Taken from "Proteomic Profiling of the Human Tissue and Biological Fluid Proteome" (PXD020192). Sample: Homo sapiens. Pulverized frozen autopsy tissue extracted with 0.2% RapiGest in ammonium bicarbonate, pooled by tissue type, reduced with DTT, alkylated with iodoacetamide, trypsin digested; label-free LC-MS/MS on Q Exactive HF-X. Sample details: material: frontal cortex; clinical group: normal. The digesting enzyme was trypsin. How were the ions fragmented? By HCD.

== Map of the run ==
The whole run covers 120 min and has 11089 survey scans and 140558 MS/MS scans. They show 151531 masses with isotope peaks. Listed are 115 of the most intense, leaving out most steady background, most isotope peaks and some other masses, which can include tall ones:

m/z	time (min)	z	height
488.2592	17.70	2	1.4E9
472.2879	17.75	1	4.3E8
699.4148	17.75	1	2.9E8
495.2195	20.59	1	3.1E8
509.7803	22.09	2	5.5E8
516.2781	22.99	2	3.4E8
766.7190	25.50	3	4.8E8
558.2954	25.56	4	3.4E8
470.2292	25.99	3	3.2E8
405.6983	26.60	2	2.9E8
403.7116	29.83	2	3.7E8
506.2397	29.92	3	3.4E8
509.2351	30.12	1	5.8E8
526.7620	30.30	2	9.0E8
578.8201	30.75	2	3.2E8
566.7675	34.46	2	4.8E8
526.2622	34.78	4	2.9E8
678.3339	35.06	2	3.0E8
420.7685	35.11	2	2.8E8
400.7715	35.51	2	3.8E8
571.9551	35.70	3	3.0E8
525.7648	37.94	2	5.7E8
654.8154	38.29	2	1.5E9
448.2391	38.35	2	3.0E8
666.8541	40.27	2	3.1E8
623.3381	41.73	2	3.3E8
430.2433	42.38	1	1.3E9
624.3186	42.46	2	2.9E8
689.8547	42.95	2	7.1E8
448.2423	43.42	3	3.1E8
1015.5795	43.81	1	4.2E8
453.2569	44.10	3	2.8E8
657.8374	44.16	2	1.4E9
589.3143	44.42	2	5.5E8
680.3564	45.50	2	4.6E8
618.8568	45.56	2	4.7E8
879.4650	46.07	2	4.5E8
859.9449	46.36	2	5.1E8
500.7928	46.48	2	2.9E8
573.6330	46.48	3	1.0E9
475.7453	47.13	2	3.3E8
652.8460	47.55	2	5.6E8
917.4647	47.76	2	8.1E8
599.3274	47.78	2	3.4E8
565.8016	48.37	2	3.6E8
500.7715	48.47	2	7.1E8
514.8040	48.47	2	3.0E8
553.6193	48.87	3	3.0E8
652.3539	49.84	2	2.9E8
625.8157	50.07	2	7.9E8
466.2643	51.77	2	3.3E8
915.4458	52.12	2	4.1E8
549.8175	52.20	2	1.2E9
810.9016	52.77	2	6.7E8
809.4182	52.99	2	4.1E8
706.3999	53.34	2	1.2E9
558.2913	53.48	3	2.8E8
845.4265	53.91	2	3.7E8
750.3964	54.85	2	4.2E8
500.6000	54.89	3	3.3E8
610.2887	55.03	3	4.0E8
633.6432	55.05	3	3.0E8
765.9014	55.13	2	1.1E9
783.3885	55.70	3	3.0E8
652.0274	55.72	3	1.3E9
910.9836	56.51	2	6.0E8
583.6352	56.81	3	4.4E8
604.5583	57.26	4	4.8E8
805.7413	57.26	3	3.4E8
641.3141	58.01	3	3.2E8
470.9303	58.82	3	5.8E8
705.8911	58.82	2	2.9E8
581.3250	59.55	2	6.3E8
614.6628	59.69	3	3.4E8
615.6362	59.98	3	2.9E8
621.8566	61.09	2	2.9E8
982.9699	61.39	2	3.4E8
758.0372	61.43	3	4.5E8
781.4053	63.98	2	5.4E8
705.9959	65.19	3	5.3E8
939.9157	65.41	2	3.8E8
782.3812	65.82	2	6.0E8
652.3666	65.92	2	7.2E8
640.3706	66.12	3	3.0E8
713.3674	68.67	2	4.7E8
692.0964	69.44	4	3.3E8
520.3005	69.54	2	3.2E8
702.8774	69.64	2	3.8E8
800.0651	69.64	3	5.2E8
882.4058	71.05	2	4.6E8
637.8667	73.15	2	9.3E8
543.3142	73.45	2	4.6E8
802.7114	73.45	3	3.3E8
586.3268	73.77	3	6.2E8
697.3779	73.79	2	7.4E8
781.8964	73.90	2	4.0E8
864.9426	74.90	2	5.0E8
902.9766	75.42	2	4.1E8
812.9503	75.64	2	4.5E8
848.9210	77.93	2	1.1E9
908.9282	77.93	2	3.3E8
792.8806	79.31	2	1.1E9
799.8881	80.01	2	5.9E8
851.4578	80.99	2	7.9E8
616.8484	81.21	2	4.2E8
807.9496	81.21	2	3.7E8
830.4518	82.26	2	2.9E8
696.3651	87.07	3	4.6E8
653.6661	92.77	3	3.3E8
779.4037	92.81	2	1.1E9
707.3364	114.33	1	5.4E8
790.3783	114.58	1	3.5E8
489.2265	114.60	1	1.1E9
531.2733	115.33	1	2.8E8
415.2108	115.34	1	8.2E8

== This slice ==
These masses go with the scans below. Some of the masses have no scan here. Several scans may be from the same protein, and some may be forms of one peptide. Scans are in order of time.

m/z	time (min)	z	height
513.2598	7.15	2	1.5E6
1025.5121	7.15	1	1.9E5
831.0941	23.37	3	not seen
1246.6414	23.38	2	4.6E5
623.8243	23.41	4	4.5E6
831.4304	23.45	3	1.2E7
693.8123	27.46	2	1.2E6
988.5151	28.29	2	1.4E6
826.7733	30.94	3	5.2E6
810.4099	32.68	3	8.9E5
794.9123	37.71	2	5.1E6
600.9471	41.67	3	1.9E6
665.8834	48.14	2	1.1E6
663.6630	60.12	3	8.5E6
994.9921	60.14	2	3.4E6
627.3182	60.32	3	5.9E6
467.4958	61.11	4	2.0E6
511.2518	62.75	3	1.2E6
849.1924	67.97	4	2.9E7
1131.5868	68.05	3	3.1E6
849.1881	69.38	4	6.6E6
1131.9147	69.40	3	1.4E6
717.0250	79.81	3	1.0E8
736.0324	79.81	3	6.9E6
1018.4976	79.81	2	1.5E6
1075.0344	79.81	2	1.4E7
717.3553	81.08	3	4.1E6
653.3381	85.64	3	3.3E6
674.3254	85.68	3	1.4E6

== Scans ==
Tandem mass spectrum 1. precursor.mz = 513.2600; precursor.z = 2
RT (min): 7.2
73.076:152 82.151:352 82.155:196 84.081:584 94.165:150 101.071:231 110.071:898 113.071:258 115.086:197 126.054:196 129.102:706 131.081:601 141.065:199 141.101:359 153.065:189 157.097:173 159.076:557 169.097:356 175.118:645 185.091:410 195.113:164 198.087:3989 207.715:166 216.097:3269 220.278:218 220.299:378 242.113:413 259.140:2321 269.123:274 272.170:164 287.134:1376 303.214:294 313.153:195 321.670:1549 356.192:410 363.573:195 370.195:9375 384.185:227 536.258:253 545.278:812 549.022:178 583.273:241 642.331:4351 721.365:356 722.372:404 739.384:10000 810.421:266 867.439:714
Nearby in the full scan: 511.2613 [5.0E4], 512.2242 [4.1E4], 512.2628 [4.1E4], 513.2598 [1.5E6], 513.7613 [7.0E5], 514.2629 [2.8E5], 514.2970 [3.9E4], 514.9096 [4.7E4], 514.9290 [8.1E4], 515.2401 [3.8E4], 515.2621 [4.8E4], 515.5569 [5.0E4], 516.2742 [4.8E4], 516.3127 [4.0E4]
Interpretation: ASGAPPGGQQR
Estimated confidence: 99%
Identified fragments:
  175.12 y1
  545.28 y5
  642.33 y6
  321.67 y6(2+)
  739.38 y7
  370.20 y7(2+)
  810.42 y8
  867.44 y9
  159.08 b2
  216.10 b3
  287.13 b4
  384.19 b5
  313.15 y6-NH3(2+)
  141.07 b2-H2O
  198.09 b3-H2O
  269.12 b4-H2O
  131.08 a2
  259.14 a4
  356.19 a5
  141.10 int(AP-CO)
  169.10 int(AP)
  195.11 int(PP)
  101.07 imm Q

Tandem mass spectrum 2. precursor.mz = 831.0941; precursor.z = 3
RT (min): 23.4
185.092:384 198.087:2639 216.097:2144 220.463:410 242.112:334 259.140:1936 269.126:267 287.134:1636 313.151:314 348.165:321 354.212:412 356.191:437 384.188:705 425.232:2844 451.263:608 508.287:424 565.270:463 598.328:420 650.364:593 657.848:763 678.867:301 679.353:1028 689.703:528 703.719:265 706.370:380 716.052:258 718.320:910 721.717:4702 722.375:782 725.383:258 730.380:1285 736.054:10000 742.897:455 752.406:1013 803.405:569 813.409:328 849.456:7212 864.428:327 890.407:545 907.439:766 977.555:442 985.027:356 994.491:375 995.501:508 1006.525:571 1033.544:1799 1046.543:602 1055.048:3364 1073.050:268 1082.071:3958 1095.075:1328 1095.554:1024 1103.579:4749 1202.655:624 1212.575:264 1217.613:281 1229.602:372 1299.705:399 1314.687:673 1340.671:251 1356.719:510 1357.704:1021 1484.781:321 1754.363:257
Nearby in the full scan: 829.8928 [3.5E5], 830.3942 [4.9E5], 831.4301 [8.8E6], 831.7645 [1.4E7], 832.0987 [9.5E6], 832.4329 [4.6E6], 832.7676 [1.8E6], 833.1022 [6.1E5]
Against scan 1, the neutral mass is about 1465.76 Da heavier. The peaks in common include that scan's b3, b4 and b5.
Interpretation: ASGAPPGGQQRQGPPQKPPGPAGPTR
Estimated confidence: 90%
Identified fragments:
  598.33 y6
  752.41 y8
  849.46 y9
  425.23 y9(2+)
  977.56 y10
  1202.66 y12
  1299.71 y13
  650.36 y13(2+)
  1356.72 y14
  678.87 y14(2+)
  1484.78 y15
  742.90 y15(2+)
  216.10 b3
  287.13 b4
  384.19 b5
  259.14 y2-NH3
  356.19 y3-NH3
  198.09 b3-H2O
  269.13 b4-H2O
  813.41 b17-NH3(2+)
  313.15 int(SGAP)
  354.21 int(PQK)
  451.26 int(PPQK)
  565.27 int(PPGGQQ)

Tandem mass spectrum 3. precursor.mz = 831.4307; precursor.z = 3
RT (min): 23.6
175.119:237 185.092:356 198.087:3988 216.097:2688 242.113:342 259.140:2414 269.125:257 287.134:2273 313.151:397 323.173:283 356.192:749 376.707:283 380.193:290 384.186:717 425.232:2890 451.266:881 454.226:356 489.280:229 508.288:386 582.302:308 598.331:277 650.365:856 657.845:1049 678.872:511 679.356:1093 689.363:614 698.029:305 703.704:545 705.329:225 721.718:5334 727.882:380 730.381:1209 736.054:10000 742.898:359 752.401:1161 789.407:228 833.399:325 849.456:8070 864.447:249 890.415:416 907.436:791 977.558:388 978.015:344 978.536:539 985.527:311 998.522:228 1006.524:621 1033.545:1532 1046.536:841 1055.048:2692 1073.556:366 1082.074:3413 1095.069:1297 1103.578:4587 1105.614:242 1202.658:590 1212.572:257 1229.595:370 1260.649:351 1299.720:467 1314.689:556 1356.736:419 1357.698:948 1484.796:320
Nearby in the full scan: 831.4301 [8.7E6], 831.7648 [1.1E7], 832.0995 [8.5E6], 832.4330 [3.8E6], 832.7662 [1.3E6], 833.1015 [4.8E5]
Against scan 2, the neutral mass is about 1.01 Da heavier. Recurring here: scan 2's y10, y12, y13, y13(2+), y14, y14(2+), y15 and y15(2+).
Interpretation: ASGAPPGGQQR[+0.9840]QGPPQKPPGPAGPTR
Estimated confidence: 95%
Identified fragments:
  175.12 y1
  598.33 y6
  752.40 y8
  376.71 y8(2+)
  849.46 y9
  425.23 y9(2+)
  977.56 y10
  489.28 y10(2+)
  1105.61 y11
  1202.66 y12
  1299.72 y13
  650.37 y13(2+)
  1356.74 y14
  678.87 y14(2+)
  1484.80 y15
  742.90 y15(2+)
  978.02 y19(2+)
  1006.52 y20(2+)
  1055.05 y21(2+)
  1103.58 y22(2+)
  216.10 b3
  287.13 b4
  384.19 b5
  259.14 y2-NH3
  356.19 y3-NH3
  1046.54 y21-NH3(2+)
  1095.07 y22-NH3(2+)
  198.09 b3-H2O
  269.13 b4-H2O
  705.33 b9-H2O
  833.40 b10-H2O
  313.15 int(SGAP)
  323.17 int(PPQ)
  380.19 int(QGPP)
  451.27 int(PPQK)

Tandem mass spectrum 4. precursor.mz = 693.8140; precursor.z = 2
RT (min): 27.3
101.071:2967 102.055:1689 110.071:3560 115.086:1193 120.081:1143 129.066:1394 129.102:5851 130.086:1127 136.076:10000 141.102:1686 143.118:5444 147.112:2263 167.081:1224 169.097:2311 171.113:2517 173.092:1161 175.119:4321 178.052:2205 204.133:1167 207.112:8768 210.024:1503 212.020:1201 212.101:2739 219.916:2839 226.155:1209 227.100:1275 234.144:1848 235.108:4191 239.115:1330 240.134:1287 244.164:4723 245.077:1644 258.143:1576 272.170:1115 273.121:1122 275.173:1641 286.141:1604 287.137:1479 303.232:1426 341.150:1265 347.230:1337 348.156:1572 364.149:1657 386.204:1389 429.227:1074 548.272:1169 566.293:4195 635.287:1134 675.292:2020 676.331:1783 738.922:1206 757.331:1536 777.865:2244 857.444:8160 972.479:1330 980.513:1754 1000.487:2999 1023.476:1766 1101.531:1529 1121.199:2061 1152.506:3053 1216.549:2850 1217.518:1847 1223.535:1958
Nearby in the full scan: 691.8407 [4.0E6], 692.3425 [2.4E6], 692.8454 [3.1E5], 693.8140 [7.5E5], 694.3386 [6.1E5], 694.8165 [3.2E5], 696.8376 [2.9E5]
Interpretation: YAEDDNIYQQK
Estimated confidence: 99%
Identified fragments:
  147.11 y1
  275.17 y2
  566.29 y4
  1023.48 y8
  1152.51 y9
  1223.54 y10
  235.11 b2
  364.15 b3
  129.10 y1-H2O
  130.09 y1-NH3
  258.14 y2-NH3
  386.20 y3-NH3
  207.11 a2
  101.07 imm Q
  102.06 imm E
  136.08 imm Y

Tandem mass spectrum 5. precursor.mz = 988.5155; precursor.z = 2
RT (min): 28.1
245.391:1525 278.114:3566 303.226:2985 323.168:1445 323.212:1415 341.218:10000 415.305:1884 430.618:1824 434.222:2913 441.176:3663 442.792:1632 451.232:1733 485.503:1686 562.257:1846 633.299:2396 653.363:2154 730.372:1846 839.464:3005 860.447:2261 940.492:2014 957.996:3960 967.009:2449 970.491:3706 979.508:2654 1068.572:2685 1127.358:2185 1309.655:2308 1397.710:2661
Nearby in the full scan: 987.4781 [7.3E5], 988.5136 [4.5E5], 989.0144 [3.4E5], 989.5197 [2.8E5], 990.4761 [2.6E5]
Interpretation: QAGPPQ[+0.9840]ATRQTSVSGPAPPK
Estimated confidence: 35%
Other contenders: QAGPPQATRQ[+0.9840]TSVSGPAPPK [35%]; Q[+0.9840]AGPPQATRQTSVSGPAPPK [10%]; QAGPPQATRQTSVSGPAPPK with an M+1 precursor [10%]
A deamidated peptide is hard to tell from a heavier isotope of the unmodified one.
Identified fragments, taking the likeliest candidate:
  341.22 y3
  653.36 y7
  839.46 y9
  1068.57 y11
  860.45 y17(2+)
  451.23 b5
  562.26 b6-H2O
  633.30 b7-H2O
  979.51 p-H2O(2+)

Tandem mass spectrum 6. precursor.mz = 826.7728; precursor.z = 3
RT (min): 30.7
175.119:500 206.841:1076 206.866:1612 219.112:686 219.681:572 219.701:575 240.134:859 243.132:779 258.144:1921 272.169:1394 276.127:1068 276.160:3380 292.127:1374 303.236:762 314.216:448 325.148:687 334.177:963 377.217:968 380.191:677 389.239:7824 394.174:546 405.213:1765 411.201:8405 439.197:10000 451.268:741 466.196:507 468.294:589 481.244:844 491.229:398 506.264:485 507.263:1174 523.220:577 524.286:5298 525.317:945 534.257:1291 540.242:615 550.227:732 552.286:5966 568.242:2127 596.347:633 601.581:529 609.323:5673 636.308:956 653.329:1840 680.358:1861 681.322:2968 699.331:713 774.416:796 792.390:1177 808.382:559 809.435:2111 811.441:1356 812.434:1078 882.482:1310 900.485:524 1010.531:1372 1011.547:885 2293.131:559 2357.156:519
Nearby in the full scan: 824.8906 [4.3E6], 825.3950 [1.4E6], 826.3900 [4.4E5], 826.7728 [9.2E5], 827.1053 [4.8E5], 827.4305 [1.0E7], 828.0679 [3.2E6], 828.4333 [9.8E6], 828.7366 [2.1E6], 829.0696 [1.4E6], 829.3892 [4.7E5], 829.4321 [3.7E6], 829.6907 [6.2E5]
Interpretation: QGPPQ[+0.9840]KPPGPAGPTRQASQAGPVPR with an M+1 precursor
Estimated confidence: 50%
Other contenders: QGPPQKPPGPAGPTRQASQAGPVPR with an M+2 precursor [25%]; Q[+0.9840]GPPQKPPGPAGPTRQASQAGPVPR with an M+1 precursor [10%]; QGPPQKPPGPAGPTRQ[+0.9840]ASQAGPVPR with an M+1 precursor [5%]
A deamidated peptide is hard to tell from a heavier isotope of the unmodified one.
Identified fragments, taking the likeliest candidate:
  175.12 y1
  272.17 y2
  468.29 y4
  525.32 y5
  596.35 y6
  811.44 y8
  882.48 y9
  1010.53 y10
  380.19 b4
  451.27 y4-NH3
  491.23 b5-H2O

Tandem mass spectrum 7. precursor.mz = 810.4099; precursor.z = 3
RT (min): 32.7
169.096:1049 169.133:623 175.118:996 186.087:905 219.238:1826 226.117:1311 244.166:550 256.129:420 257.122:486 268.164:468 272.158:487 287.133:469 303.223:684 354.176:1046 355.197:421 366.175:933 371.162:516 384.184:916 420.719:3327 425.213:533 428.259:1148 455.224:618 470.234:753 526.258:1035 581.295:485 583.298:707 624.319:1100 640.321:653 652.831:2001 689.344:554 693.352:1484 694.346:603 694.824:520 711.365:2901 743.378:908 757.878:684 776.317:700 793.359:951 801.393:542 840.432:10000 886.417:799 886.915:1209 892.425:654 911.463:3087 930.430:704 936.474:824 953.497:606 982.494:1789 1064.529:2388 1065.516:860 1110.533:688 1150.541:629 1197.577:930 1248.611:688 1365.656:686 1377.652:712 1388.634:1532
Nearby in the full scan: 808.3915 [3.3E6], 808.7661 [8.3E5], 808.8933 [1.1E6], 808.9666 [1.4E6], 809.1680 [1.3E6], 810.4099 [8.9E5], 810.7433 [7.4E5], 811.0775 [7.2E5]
Interpretation: [+57.0215]-LPSPTSAPQQPASQAAPPTQGQGR
Estimated confidence: 65%
Identified fragments:
  175.12 y1
  743.38 y7
  840.43 y8
  420.72 y8(2+)
  911.46 y9
  982.49 y10
  1197.58 y12
  268.16 b2
  355.20 b3
  640.32 b6
  711.37 b7
  936.47 b9
  1064.53 b10
  693.35 b7-H2O
  169.10 int(AP)
  186.09 int(QG)
  226.12 int(PQ)
  256.13 int(SAP)
  257.12 int(QQ)
  287.13 int(ASQ)
  354.18 int(PQQ)
  384.18 int(SAPQ)
  425.21 int(APQQ)
  455.22 int(PASQA)
  526.26 int(PASQAA)

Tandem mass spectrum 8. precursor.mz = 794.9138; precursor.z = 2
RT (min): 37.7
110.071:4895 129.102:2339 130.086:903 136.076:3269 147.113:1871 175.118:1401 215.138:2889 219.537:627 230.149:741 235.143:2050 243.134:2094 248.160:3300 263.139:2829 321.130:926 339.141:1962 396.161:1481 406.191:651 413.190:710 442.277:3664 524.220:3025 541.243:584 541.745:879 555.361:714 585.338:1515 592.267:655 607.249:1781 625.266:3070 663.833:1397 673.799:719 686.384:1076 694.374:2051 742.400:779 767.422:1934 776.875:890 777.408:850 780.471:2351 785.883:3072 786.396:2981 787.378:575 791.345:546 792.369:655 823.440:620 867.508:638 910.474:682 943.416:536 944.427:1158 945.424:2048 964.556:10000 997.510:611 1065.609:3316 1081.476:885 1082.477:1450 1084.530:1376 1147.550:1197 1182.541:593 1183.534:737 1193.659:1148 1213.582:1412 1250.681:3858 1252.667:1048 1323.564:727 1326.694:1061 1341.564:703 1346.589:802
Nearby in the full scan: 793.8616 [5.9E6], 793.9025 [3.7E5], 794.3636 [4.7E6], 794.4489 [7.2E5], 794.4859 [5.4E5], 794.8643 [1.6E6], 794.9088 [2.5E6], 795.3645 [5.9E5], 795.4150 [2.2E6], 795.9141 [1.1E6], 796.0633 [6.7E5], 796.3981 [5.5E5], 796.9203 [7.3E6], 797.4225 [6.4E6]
Interpretation: [+57.0215]-GSHGQTPSPGALPLGR
Estimated confidence: 65%
Identified fragments:
  175.12 y1
  442.28 y4
  555.36 y5
  780.47 y8
  867.51 y9
  964.56 y10
  1065.61 y11
  1193.66 y12
  1250.68 y13
  694.37 y14(2+)
  339.14 b3
  396.16 b4
  524.22 b5
  625.27 b6
  1147.55 b12
  321.13 b3-H2O
  791.35 b8-H2O
  786.40 p-NH3(2+)
  110.07 imm H

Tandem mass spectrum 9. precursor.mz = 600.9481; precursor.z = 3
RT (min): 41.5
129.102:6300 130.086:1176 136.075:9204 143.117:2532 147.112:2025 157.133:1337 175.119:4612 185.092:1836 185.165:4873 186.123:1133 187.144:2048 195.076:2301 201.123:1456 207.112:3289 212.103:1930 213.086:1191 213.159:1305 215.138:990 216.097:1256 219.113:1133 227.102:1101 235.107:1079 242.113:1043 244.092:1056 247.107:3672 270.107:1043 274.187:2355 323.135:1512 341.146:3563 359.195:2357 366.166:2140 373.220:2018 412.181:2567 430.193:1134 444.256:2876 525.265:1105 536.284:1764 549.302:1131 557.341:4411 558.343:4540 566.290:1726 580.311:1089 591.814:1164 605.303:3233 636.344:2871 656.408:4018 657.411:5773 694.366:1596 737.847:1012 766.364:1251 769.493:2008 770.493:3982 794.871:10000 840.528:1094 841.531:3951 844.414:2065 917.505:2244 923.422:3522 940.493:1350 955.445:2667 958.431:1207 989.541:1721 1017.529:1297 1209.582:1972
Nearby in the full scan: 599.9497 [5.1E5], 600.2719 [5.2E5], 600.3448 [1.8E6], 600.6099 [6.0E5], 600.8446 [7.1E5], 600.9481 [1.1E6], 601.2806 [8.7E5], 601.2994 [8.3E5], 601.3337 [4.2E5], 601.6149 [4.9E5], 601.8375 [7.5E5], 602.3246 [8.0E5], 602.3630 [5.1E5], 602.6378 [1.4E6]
Interpretation: YANENPGDFVNYNKR
Estimated confidence: 90%
Identified fragments:
  175.12 y1
  580.31 y4
  694.37 y5
  940.49 y7
  1209.58 y10
  605.30 y10(2+)
  235.11 b2
  207.11 a2
  136.08 imm Y
Probably mixed in: ETQALVLAPTR, 2+, precursor 599.84. Ions: y3 373.22, b4 430.19, y4 444.26, y5 557.34, y6 656.41, y7 769.49, y8 840.53

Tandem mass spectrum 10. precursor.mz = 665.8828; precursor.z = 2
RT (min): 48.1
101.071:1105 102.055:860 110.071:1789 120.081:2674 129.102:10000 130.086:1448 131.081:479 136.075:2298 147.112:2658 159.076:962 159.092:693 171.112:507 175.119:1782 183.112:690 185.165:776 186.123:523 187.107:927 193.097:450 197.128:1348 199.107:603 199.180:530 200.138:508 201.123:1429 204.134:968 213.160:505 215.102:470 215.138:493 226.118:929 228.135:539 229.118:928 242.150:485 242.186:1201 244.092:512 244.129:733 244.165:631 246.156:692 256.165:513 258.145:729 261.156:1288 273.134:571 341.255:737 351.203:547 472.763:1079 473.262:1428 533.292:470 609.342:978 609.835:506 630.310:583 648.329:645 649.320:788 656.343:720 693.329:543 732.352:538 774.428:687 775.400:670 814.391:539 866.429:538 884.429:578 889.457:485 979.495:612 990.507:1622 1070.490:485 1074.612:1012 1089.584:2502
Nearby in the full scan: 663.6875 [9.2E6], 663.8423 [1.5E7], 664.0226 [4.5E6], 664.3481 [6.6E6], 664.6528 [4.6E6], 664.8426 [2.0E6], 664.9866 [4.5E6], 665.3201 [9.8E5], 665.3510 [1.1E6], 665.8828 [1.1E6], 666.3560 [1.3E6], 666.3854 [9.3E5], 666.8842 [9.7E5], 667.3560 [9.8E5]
Interpretation: IKVTDLQGDLTK
Estimated confidence: 99%
Identified fragments:
  147.11 y1
  533.29 y5
  774.43 y7
  889.46 y8
  990.51 y9
  1089.58 y10
  609.34 y11(2+)
  242.19 b2
  341.26 b3
  129.10 y1-H2O
  130.09 y1-NH3
  101.07 imm Q

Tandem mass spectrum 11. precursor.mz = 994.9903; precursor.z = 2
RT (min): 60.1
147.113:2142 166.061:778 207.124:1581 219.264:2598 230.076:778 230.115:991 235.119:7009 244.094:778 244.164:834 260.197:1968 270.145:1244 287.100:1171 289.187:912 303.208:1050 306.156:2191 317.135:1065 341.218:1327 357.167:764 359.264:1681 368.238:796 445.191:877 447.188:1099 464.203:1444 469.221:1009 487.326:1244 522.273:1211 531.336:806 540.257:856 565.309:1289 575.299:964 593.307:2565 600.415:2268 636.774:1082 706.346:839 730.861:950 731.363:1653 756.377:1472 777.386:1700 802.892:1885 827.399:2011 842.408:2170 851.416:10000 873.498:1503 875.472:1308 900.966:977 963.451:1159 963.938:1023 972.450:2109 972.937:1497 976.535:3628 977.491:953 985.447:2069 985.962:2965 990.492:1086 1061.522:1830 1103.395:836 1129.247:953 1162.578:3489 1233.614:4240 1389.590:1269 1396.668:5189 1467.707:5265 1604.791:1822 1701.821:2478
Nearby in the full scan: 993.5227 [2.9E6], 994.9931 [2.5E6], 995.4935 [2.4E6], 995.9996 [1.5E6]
Interpretation: STVPHAYATADC[+57.0215]DLGAVLK
Estimated confidence: 99%
Identified fragments:
  147.11 y1
  260.20 y2
  359.26 y3
  487.33 y5
  600.42 y6
  875.47 y8
  990.49 y9
  1061.52 y10
  1162.58 y11
  1233.61 y12
  1396.67 y13
  1467.71 y14
  1604.79 y15
  802.89 y15(2+)
  1701.82 y16
  851.42 y16(2+)
  900.97 y17(2+)
  522.27 b5
  593.31 b6
  756.38 b7
  827.40 b8
  1389.59 b13
  842.41 y16-H2O(2+)
  270.15 b3-H2O
  575.30 b6-H2O
  565.31 a6
  207.12 int(PH-CO)
  235.12 int(PH)
  306.16 int(PHA)
  341.22 int(LGAV)
  469.22 int(PHAY)
  540.26 int(PHAYA)

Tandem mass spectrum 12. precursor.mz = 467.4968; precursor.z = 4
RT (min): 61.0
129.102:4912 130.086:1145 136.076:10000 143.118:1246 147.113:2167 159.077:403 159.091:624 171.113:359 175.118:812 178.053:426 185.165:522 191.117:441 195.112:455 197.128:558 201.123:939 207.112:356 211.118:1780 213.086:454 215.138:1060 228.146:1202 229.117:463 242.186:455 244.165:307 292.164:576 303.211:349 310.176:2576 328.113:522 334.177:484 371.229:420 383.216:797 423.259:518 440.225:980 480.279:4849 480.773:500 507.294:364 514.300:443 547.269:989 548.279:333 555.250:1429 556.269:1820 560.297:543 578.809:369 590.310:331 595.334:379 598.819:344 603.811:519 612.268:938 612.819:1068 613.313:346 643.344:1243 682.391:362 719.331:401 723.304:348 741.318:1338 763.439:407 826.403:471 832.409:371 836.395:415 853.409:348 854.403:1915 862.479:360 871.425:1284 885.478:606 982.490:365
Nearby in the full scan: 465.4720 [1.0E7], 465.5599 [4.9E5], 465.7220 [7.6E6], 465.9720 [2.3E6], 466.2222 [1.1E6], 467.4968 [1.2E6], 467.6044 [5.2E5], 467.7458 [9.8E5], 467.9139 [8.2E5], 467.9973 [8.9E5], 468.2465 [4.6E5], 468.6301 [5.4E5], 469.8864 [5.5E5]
Interpretation: ARPDDGELKELYGLYK
Estimated confidence: 99%
Identified fragments:
  147.11 y1
  310.18 y2
  423.26 y3
  480.28 y4
  643.34 y5
  885.48 y7
  507.29 y8(2+)
  547.27 y14(3+)
  228.15 b2
  440.23 b4
  555.25 b5
  612.27 b6
  741.32 b7
  854.40 b8
  982.49 b9
  556.27 b10(2+)
  612.82 b11(2+)
  129.10 y1-H2O
  130.09 y1-NH3
  292.16 y2-H2O
  211.12 b2-NH3
  723.30 b7-H2O
  836.40 b8-H2O
  603.81 b11-H2O(2+)
  826.40 a8
  143.12 int(GL-CO)
  171.11 int(GL)
  213.09 int(PD)
  242.19 int(LK)
  328.11 int(PDD)
  334.18 int(LYG)
  371.23 int(ELK)
  136.08 imm Y

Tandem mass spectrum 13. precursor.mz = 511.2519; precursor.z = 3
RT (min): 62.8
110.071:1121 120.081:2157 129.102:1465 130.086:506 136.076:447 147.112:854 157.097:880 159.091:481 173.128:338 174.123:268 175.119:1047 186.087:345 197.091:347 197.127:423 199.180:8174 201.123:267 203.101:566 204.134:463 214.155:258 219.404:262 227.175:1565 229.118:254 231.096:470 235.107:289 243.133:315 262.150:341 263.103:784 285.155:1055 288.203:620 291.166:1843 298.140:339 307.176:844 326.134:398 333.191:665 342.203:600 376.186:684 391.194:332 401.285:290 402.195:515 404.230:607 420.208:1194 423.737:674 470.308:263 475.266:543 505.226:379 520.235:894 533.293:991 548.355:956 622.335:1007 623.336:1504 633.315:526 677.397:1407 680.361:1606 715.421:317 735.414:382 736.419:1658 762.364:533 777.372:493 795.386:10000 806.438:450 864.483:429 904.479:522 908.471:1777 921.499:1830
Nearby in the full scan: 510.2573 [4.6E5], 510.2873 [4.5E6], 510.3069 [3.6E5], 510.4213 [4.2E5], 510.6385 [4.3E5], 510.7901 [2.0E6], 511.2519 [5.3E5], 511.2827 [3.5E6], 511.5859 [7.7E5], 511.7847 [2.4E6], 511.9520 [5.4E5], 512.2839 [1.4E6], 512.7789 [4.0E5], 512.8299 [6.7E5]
Interpretation: HKDFLEELEESR
Estimated confidence: 90%
Identified fragments:
  175.12 y1
  262.15 y2
  391.19 y3
  520.24 y4
  633.32 y5
  762.36 y6
  623.34 b5-H2O
  110.07 imm H
  120.08 imm F

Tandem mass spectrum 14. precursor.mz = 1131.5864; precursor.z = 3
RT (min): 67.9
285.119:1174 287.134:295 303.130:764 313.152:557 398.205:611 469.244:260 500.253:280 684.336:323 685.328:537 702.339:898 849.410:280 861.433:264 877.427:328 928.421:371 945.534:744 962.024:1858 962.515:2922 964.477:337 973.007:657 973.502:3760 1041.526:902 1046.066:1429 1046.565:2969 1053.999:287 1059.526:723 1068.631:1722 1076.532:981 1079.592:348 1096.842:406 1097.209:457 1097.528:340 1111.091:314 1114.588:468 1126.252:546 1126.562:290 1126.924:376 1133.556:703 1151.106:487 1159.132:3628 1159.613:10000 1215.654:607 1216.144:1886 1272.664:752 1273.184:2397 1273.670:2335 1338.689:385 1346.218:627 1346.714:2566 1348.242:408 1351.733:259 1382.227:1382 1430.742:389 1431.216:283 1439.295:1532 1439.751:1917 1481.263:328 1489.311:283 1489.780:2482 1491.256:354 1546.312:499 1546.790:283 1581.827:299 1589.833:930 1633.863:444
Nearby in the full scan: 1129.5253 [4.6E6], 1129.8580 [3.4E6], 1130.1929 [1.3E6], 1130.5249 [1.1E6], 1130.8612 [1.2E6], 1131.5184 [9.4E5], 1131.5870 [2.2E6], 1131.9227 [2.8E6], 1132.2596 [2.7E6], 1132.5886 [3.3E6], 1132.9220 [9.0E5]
Interpretation: SQSLTNAFNLPEPAPPRPSLSQDEVKAETIR
Estimated confidence: 90%
Identified fragments:
  945.53 y8
  962.02 y17(2+)
  1046.07 y19(2+)
  1159.13 y21(2+)
  1215.65 y22(2+)
  1272.66 y23(2+)
  1346.22 y24(2+)
  303.13 b3
  702.34 b7
  849.41 b8
  1076.53 b10
  1338.69 b25(2+)
  285.12 b3-H2O
  398.21 b4-H2O
  684.34 b7-H2O
  685.33 b7-NH3
  1059.53 b10-NH3
  287.13 int(TNA)
  1046.57 y19(2+) iso1

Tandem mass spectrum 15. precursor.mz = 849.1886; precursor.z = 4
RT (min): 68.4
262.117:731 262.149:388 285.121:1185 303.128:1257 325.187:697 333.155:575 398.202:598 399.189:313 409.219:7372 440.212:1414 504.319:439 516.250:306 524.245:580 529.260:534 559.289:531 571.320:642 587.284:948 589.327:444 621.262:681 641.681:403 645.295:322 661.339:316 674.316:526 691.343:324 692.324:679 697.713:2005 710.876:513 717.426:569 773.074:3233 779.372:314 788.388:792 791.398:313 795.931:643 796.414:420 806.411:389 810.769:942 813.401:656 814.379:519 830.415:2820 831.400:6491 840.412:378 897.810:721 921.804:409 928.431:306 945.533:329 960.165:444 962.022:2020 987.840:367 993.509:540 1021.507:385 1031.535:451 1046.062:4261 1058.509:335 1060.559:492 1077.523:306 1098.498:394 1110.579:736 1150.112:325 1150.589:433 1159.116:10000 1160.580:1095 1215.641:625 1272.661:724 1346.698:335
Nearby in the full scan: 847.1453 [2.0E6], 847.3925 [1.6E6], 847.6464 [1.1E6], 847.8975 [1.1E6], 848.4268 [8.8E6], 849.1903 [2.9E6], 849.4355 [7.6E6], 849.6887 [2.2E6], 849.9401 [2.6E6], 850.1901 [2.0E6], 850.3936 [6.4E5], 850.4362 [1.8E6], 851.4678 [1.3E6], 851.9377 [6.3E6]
Interpretation: SQSLTNAFN[+0.9840]LPEPAPPRPSLSQDEVKAETIR
Estimated confidence: 45%
Other contenders: SQSLTN[+0.9840]AFNLPEPAPPRPSLSQDEVKAETIR [35%]
The doubt is over which residue is modified.
Identified fragments, taking the likeliest candidate:
  589.33 y5
  717.43 y6
  945.53 y8
  1060.56 y9
  962.02 y17(2+)
  641.68 y17(3+)
  1046.06 y19(2+)
  697.71 y19(3+)
  1110.58 y20(2+)
  1159.12 y21(2+)
  773.07 y21(3+)
  1215.64 y22(2+)
  810.77 y22(3+)
  1346.70 y24(2+)
  921.80 y25(3+)
  993.51 y27(3+)
  303.13 b3
  1077.52 b10
  571.32 y5-H2O
  1150.11 y21-H2O(2+)
  1150.59 y21-NH3(2+)
  285.12 b3-H2O
  398.20 b4-H2O
  399.19 b4-NH3
  831.40 b8-H2O
  333.16 int(NAF)

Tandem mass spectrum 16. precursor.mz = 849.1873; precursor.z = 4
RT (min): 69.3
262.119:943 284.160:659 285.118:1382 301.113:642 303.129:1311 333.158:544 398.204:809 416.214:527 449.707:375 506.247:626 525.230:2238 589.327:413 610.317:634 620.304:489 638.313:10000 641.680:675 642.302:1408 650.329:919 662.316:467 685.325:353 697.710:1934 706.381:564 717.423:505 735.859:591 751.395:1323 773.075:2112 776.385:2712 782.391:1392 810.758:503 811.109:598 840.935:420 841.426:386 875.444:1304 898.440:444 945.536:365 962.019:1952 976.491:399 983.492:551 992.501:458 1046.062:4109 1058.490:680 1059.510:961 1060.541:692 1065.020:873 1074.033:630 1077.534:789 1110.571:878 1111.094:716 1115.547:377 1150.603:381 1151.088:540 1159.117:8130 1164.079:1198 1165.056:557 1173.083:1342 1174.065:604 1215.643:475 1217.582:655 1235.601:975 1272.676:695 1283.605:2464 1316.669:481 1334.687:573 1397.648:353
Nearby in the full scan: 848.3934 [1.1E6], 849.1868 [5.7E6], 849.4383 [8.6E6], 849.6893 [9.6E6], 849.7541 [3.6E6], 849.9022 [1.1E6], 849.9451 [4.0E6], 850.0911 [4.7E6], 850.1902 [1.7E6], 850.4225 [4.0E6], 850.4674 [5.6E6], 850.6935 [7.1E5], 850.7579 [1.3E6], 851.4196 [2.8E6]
Against scan 14, the neutral mass is about 0.98 Da heavier. The peaks in common include scan 14's b3, y8, y17(2+), y19(2+), y21(2+), y22(2+) and y23(2+).
Interpretation: SQSLTN[+0.9840]AFNLPEPAPPRPSLSQDEVKAETIR
Estimated confidence: 65%
Other contenders: SQSLTNAFN[+0.9840]LPEPAPPRPSLSQDEVKAETIR [10%]; SQSLTNAFNLPEPAPPRPSLSQDEVKAETIR with an M+1 precursor [10%]
Identified fragments, taking the likeliest candidate:
  589.33 y5
  717.42 y6
  945.54 y8
  962.02 y17(2+)
  641.68 y17(3+)
  1046.06 y19(2+)
  697.71 y19(3+)
  1110.57 y20(2+)
  1159.12 y21(2+)
  773.08 y21(3+)
  1215.64 y22(2+)
  1272.68 y23(2+)
  303.13 b3
  416.21 b4
  1150.60 y21-NH3(2+)
  285.12 b3-H2O
  398.20 b4-H2O
  1059.51 b10-H2O
  333.16 int(AFN)

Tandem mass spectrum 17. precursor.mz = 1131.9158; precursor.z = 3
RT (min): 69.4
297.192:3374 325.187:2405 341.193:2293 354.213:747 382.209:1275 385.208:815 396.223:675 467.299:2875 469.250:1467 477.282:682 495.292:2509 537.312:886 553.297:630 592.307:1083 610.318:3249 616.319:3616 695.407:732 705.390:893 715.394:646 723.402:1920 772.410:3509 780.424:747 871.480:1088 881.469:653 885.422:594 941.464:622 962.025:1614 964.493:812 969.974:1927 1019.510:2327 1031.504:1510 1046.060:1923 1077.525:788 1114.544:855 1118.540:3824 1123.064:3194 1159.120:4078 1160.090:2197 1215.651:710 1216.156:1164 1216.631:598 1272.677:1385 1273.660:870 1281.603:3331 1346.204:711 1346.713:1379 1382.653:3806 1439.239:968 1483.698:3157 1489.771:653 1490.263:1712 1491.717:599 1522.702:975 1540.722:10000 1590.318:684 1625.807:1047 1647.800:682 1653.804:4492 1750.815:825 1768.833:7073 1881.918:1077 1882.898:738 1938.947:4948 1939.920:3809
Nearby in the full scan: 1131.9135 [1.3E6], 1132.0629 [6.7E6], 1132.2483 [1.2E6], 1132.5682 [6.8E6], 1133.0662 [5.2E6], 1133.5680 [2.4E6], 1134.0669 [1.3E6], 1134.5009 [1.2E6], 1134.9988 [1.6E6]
Relative to scan 14, the neutral mass is about 0.99 Da heavier. Shared peaks include scan 14's y17(2+), y19(2+), y21(2+), y22(2+), y23(2+) and y24(2+). Shifted by that mass: scan 14's b10 to 1077.53.
Interpretation: SQSLTN[+0.9840]AFNLPEPAPPRPSLSQDEVKAETIR
Estimated confidence: 80%
Identified fragments:
  962.03 y17(2+)
  1046.06 y19(2+)
  1159.12 y21(2+)
  1215.65 y22(2+)
  1272.68 y23(2+)
  1346.20 y24(2+)
  1439.24 y26(2+)
  1489.77 y27(2+)
  1077.53 b10
  1382.65 b13-H2O
  1647.80 b16-H2O
  1216.16 y22(2+) iso1
  1346.71 y24(2+) iso1
  1490.26 y27(2+) iso1

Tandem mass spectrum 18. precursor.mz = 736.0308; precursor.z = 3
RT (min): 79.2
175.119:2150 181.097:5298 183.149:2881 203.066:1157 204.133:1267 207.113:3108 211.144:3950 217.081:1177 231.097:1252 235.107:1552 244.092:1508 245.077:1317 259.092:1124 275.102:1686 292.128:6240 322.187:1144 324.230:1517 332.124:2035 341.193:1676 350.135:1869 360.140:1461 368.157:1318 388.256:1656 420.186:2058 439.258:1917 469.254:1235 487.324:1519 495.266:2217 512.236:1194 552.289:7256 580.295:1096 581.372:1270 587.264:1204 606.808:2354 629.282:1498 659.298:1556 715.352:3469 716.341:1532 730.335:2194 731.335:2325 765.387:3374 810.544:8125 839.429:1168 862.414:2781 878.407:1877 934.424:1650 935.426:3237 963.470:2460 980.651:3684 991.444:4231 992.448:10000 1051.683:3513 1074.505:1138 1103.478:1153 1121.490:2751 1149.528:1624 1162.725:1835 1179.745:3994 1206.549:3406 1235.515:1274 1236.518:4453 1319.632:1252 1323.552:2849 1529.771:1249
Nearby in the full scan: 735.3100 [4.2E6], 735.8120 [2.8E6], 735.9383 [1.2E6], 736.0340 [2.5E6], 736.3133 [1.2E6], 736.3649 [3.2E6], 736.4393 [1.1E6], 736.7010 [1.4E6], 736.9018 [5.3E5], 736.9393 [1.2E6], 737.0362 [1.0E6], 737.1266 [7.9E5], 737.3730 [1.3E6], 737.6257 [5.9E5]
Interpretation: LGTEEFPLIDQTFYPNHK[+57.0215]
Estimated confidence: 25%
Other contenders: LGTEEFPLIDQTFYPNH[+57.0215]K [15%]
The doubt is over which residue is modified.
Identified fragments, taking the likeliest candidate:
  204.13 y1
  341.19 y2
  552.29 y4
  715.35 y5
  862.41 y6
  963.47 y7
  1206.55 y9
  1319.63 y10
  1529.77 y12
  765.39 y12(2+)
  1074.51 y8-NH3
  512.24 b5-H2O
  659.30 b6-H2O
  360.14 int(TEE)

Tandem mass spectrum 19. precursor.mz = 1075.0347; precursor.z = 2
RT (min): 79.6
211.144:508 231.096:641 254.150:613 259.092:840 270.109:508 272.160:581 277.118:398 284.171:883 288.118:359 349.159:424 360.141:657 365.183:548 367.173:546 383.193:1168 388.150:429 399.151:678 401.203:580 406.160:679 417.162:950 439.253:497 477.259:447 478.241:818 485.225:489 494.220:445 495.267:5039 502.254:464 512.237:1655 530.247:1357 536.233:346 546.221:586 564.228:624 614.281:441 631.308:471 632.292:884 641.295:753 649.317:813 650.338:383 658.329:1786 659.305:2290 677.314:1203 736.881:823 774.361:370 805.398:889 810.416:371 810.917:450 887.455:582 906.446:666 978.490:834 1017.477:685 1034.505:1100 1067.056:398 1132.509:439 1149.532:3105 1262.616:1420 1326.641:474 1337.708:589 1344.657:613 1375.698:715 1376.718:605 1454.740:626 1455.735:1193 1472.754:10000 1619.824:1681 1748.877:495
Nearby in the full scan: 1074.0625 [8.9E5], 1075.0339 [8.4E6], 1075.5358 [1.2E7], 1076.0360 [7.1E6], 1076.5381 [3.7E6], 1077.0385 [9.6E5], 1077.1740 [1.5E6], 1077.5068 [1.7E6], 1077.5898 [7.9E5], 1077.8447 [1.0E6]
Interpretation: LGTEEFPLIDQTFYPNHK
Estimated confidence: 99%
Identified fragments:
  284.17 y2
  495.27 y4
  658.33 y5
  805.40 y6
  906.45 y7
  1034.51 y8
  1149.53 y9
  1262.62 y10
  1375.70 y11
  1472.75 y12
  736.88 y12(2+)
  1619.82 y13
  810.42 y13(2+)
  1748.88 y14
  272.16 b3
  401.20 b4
  530.25 b5
  677.31 b6
  774.36 b7
  887.46 b8
  1344.66 b12
  477.26 y4-H2O
  478.24 y4-NH3
  1017.48 y8-NH3
  1132.51 y9-NH3
  1454.74 y12-H2O
  1455.74 y12-NH3
  254.15 b3-H2O
  383.19 b4-H2O
  512.24 b5-H2O
  659.31 b6-H2O
  502.25 a5
  649.32 a6
  211.14 int(PL)
  231.10 int(TE)
  259.09 int(EE)
  270.11 int(GTE-H2O)
  277.12 int(EF)
  288.12 int(GTE)
  349.16 int(PNH)
  360.14 int(TEE)
  388.15 int(EEF-H2O)
  406.16 int(EEF)
  417.16 int(GTEE)
  439.25 int(PLID)
  810.92 y13(2+) iso1

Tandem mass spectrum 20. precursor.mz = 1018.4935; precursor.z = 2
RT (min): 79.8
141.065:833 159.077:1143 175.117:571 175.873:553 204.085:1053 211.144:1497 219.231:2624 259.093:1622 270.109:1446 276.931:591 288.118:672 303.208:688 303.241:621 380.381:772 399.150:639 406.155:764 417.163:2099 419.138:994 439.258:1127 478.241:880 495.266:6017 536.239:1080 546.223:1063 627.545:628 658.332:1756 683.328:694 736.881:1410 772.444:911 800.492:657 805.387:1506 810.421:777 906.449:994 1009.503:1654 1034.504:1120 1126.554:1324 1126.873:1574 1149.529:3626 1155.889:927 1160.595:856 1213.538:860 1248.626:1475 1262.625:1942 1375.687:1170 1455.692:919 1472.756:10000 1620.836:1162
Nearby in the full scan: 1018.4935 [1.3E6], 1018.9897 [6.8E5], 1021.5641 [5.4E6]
Compared with scan 19, this peptide measures about 113.08 Da lighter. The two peak together, so the shorter may have broken off the longer in the ion source. The peaks in common include that scan's y7, y8, y9, y10, y11, y12, y12(2+) and y13(2+). Moved by the same mass: that scan's b3 to 159.08 (b2 here), b4 to 288.12 (b3 here), b5 to 417.16 (b4 here).
Interpretation: GTEEFPLIDQTFYPNHK
Estimated confidence: 99%
Identified fragments:
  495.27 y4
  658.33 y5
  805.39 y6
  906.45 y7
  1034.50 y8
  1149.53 y9
  1262.63 y10
  1375.69 y11
  1472.76 y12
  736.88 y12(2+)
  810.42 y13(2+)
  159.08 b2
  288.12 b3
  417.16 b4
  478.24 y4-NH3
  141.07 b2-H2O
  270.11 b3-H2O
  399.15 b4-H2O
  546.22 b5-H2O
  1009.50 p-H2O(2+)
  211.14 int(PL)
  259.09 int(EE)
  439.26 int(PLID)

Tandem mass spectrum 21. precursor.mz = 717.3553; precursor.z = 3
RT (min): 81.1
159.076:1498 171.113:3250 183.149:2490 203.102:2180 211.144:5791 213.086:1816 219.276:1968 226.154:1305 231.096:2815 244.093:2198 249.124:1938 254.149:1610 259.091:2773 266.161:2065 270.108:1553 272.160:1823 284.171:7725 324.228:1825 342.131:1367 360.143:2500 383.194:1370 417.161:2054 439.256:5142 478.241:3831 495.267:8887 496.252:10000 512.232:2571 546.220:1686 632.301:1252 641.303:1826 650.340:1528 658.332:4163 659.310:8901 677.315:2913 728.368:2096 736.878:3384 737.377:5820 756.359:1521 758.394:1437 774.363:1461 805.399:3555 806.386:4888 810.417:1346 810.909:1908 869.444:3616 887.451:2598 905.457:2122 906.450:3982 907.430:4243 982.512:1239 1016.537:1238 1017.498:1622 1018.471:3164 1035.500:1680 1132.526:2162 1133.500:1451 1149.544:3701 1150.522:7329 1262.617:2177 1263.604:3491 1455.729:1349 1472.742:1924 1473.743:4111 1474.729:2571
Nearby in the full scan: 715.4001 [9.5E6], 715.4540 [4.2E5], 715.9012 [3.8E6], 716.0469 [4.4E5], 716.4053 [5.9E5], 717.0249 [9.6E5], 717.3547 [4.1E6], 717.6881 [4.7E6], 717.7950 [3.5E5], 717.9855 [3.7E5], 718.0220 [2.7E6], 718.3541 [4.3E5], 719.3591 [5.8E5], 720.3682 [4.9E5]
Against scan 19, the neutral mass is about 0.99 Da heavier. Recurring here: that scan's b3, b6, b7, b8 and y2. Shifted by that mass: scan 19's y4 to 496.25, y5 to 659.31, y6 to 806.39, y7 to 907.43, y8 to 1035.50.
Interpretation: LGTEEFPLIDQTFYPN[+0.9840]HK
Estimated confidence: 65%
Other contenders: LGTEEFPLIDQ[+0.9840]TFYPNHK [25%]
The doubt is over which residue is modified.
Identified fragments, taking the likeliest candidate:
  284.17 y2
  496.25 y4
  659.31 y5
  806.39 y6
  907.43 y7
  1035.50 y8
  1150.52 y9
  1263.60 y10
  632.30 y10(2+)
  1473.74 y12
  737.38 y12(2+)
  810.91 y13(2+)
  171.11 b2
  272.16 b3
  677.32 b6
  774.36 b7
  887.45 b8
  266.16 y2-H2O
  478.24 y4-H2O
  1017.50 y8-H2O
  1018.47 y8-NH3
  1132.53 y9-H2O
  1133.50 y9-NH3
  1455.73 y12-H2O
  728.37 y12-H2O(2+)
  254.15 b3-H2O
  383.19 b4-H2O
  512.23 b5-H2O
  756.36 b7-H2O
  869.44 b8-H2O
  982.51 b9-H2O
  1474.73 b13-NH3
  159.08 int(GT)
  183.15 int(PL-CO)
  203.10 int(TE-CO)
  211.14 int(PL)
  213.09 int(PN[+0.9840])
  231.10 int(TE)
  244.09 int(DQ)
  249.12 int(TF)
  259.09 int(EE)
  324.23 int(PLI)
  342.13 int(TEE-H2O)
  360.14 int(TEE)
  417.16 int(GTEE)
  439.26 int(PLID)

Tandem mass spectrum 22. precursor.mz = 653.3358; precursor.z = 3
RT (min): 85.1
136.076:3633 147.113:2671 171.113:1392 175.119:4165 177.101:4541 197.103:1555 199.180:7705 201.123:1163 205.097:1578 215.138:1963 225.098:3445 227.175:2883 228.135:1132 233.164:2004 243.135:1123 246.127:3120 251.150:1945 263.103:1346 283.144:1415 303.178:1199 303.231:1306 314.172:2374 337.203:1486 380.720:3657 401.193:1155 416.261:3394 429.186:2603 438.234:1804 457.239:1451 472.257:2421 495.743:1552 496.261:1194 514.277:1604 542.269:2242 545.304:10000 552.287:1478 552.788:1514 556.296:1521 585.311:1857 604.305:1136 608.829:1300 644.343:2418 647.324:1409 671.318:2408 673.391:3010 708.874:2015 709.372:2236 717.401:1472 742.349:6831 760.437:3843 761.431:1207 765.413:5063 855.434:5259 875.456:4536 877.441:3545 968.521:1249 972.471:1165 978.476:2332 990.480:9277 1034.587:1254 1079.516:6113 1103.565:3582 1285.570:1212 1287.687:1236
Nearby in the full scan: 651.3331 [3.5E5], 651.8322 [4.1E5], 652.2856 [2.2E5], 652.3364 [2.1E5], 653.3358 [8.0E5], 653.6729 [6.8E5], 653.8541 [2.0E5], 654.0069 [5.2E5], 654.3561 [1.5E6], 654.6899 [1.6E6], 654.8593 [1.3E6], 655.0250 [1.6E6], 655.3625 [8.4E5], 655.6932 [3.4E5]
Interpretation: GFSHLEALLDDSKELQR
Estimated confidence: 99%
Identified fragments:
  175.12 y1
  303.18 y2
  416.26 y3
  545.30 y4
  673.39 y5
  337.20 y5(2+)
  760.44 y6
  380.72 y6(2+)
  875.46 y7
  438.23 y7(2+)
  990.48 y8
  495.74 y8(2+)
  1103.57 y9
  552.29 y9(2+)
  608.83 y10(2+)
  1287.69 y11
  644.34 y11(2+)
  708.87 y12(2+)
  765.41 y13(2+)
  556.30 y14(3+)
  877.44 y15(2+)
  585.31 y15(3+)
  205.10 b2
  429.19 b4
  542.27 b5
  671.32 b6
  742.35 b7
  855.43 b8
  968.52 b9
  972.47 y8-H2O
  177.10 a2
  401.19 a4
  514.28 a5
  647.32 p-H2O(3+)
  197.10 int(SH-CO)
  199.18 int(LL-CO)
  215.14 int(LE-CO)
  225.10 int(SH)
  227.18 int(LL)
  243.14 int(LE)
  251.15 int(HL)
  314.17 int(LEA)
  552.79 y9(2+) iso1
  709.37 y12(2+) iso1

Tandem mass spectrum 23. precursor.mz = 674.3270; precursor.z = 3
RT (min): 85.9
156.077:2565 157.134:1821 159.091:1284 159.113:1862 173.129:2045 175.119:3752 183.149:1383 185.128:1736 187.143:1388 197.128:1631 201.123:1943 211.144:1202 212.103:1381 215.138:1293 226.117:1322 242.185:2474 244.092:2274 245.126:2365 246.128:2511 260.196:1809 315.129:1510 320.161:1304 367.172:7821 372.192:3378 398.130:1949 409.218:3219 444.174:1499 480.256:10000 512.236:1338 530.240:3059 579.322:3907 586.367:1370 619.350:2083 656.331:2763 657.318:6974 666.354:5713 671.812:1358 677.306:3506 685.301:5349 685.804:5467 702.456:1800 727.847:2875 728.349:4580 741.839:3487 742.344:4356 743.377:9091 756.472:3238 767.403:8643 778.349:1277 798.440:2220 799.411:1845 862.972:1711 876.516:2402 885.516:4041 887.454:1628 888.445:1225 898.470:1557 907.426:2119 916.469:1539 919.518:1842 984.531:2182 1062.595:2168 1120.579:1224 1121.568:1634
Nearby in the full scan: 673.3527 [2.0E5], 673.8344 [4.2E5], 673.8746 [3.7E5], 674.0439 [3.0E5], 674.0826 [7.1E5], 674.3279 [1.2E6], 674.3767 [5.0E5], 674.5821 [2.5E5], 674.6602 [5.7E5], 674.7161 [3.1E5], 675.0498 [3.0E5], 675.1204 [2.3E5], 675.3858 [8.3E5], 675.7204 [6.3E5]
Compared with scan 19, the neutral mass is about 128.10 Da lighter. Recurring here: scan 19's b5, b6 and b8. Shifted by that mass: scan 19's y2 to 156.08 (y1 here), y4 to 367.17 (y3 here), y7 to 778.35 (y6 here).
Interpretation: LGTEEFPLIDQTFYPNH
Estimated confidence: 75%
Identified fragments:
  156.08 y1
  367.17 y3
  778.35 y6
  530.24 b5
  677.31 b6
  887.45 b8
  512.24 b5-H2O

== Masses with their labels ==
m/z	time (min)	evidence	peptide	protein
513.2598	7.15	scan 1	ASGAPPGGQQR	SYN1
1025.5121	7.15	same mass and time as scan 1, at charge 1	ASGAPPGGQQR	SYN1
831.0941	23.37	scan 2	ASGAPPGGQQRQGPPQKPPGPAGPTR	SYN1
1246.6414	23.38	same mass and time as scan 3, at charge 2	ASGAPPGGQQR[+0.9840]QGPPQKPPGPAGPTR	SYN1
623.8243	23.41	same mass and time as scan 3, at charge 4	ASGAPPGGQQR[+0.9840]QGPPQKPPGPAGPTR	SYN1
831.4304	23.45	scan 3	ASGAPPGGQQR[+0.9840]QGPPQKPPGPAGPTR	SYN1
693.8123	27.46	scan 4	YAEDDNIYQQK	OTUB1
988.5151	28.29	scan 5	QAGPPQ[+0.9840]ATRQTSVSGPAPPK (uncertain)	SYN1
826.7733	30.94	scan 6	QGPPQ[+0.9840]KPPGPAGPTRQASQAGPVPR with an M+1 precursor (uncertain)	SYN1
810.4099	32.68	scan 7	[+57.0215]-LPSPTSAPQQPASQAAPPTQGQGR (uncertain)	SYN1, if the peptide is right
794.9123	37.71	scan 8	[+57.0215]-GSHGQTPSPGALPLGR (uncertain)	SYN1, if the peptide is right
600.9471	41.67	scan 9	YANENPGDFVNYNKR	PLCL2
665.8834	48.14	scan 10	IKVTDLQGDLTK	WDR47
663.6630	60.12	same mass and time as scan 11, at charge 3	STVPHAYATADC[+57.0215]DLGAVLK	PDHX
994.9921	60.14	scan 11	STVPHAYATADC[+57.0215]DLGAVLK	PDHX
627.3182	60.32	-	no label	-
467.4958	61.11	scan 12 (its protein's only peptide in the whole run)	ARPDDGELKELYGLYK	ACBD7 (rests on one peptide)
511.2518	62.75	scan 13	HKDFLEELEESR	SPTB
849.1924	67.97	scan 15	SQSLTNAFN[+0.9840]LPEPAPPRPSLSQDEVKAETIR (only a guess)	SYN1, if the peptide is right
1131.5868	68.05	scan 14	SQSLTNAFNLPEPAPPRPSLSQDEVKAETIR	SYN1
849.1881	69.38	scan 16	SQSLTN[+0.9840]AFNLPEPAPPRPSLSQDEVKAETIR (modification uncertain)	SYN1
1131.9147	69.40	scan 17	SQSLTN[+0.9840]AFNLPEPAPPRPSLSQDEVKAETIR (uncertain)	SYN1, if the peptide is right
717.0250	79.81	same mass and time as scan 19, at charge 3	LGTEEFPLIDQTFYPNHK	SYN1
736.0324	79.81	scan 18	LGTEEFPLIDQTFYPNHK[+57.0215] (only a guess)	SYN1, if the peptide is right
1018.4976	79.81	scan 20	GTEEFPLIDQTFYPNHK	SYN1
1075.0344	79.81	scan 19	LGTEEFPLIDQTFYPNHK	SYN1
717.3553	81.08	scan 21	LGTEEFPLIDQTFYPN[+0.9840]HK (site uncertain)	SYN1
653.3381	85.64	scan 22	GFSHLEALLDDSKELQR	OTUB1
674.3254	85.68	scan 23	LGTEEFPLIDQTFYPNH (uncertain)	SYN1, if the peptide is right

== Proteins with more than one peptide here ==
- Scans 1, 2, 3, 5, 6, 14, 16, 19, 20 and 21: 7 peptides of Synapsin-1 (SYN1, P17600). These scans cover residues 239-256, 557-612 and 663-693 of its 705 residues. Scans 7, 8, 15, 17, 18 and 23 may belong here too.
- Scans 4 and 22: 2 peptides of Ubiquitin thioesterase OTUB1 (OTUB1, Q96FW1). These scans cover residues 61-71 and 97-113 of its 271 residues.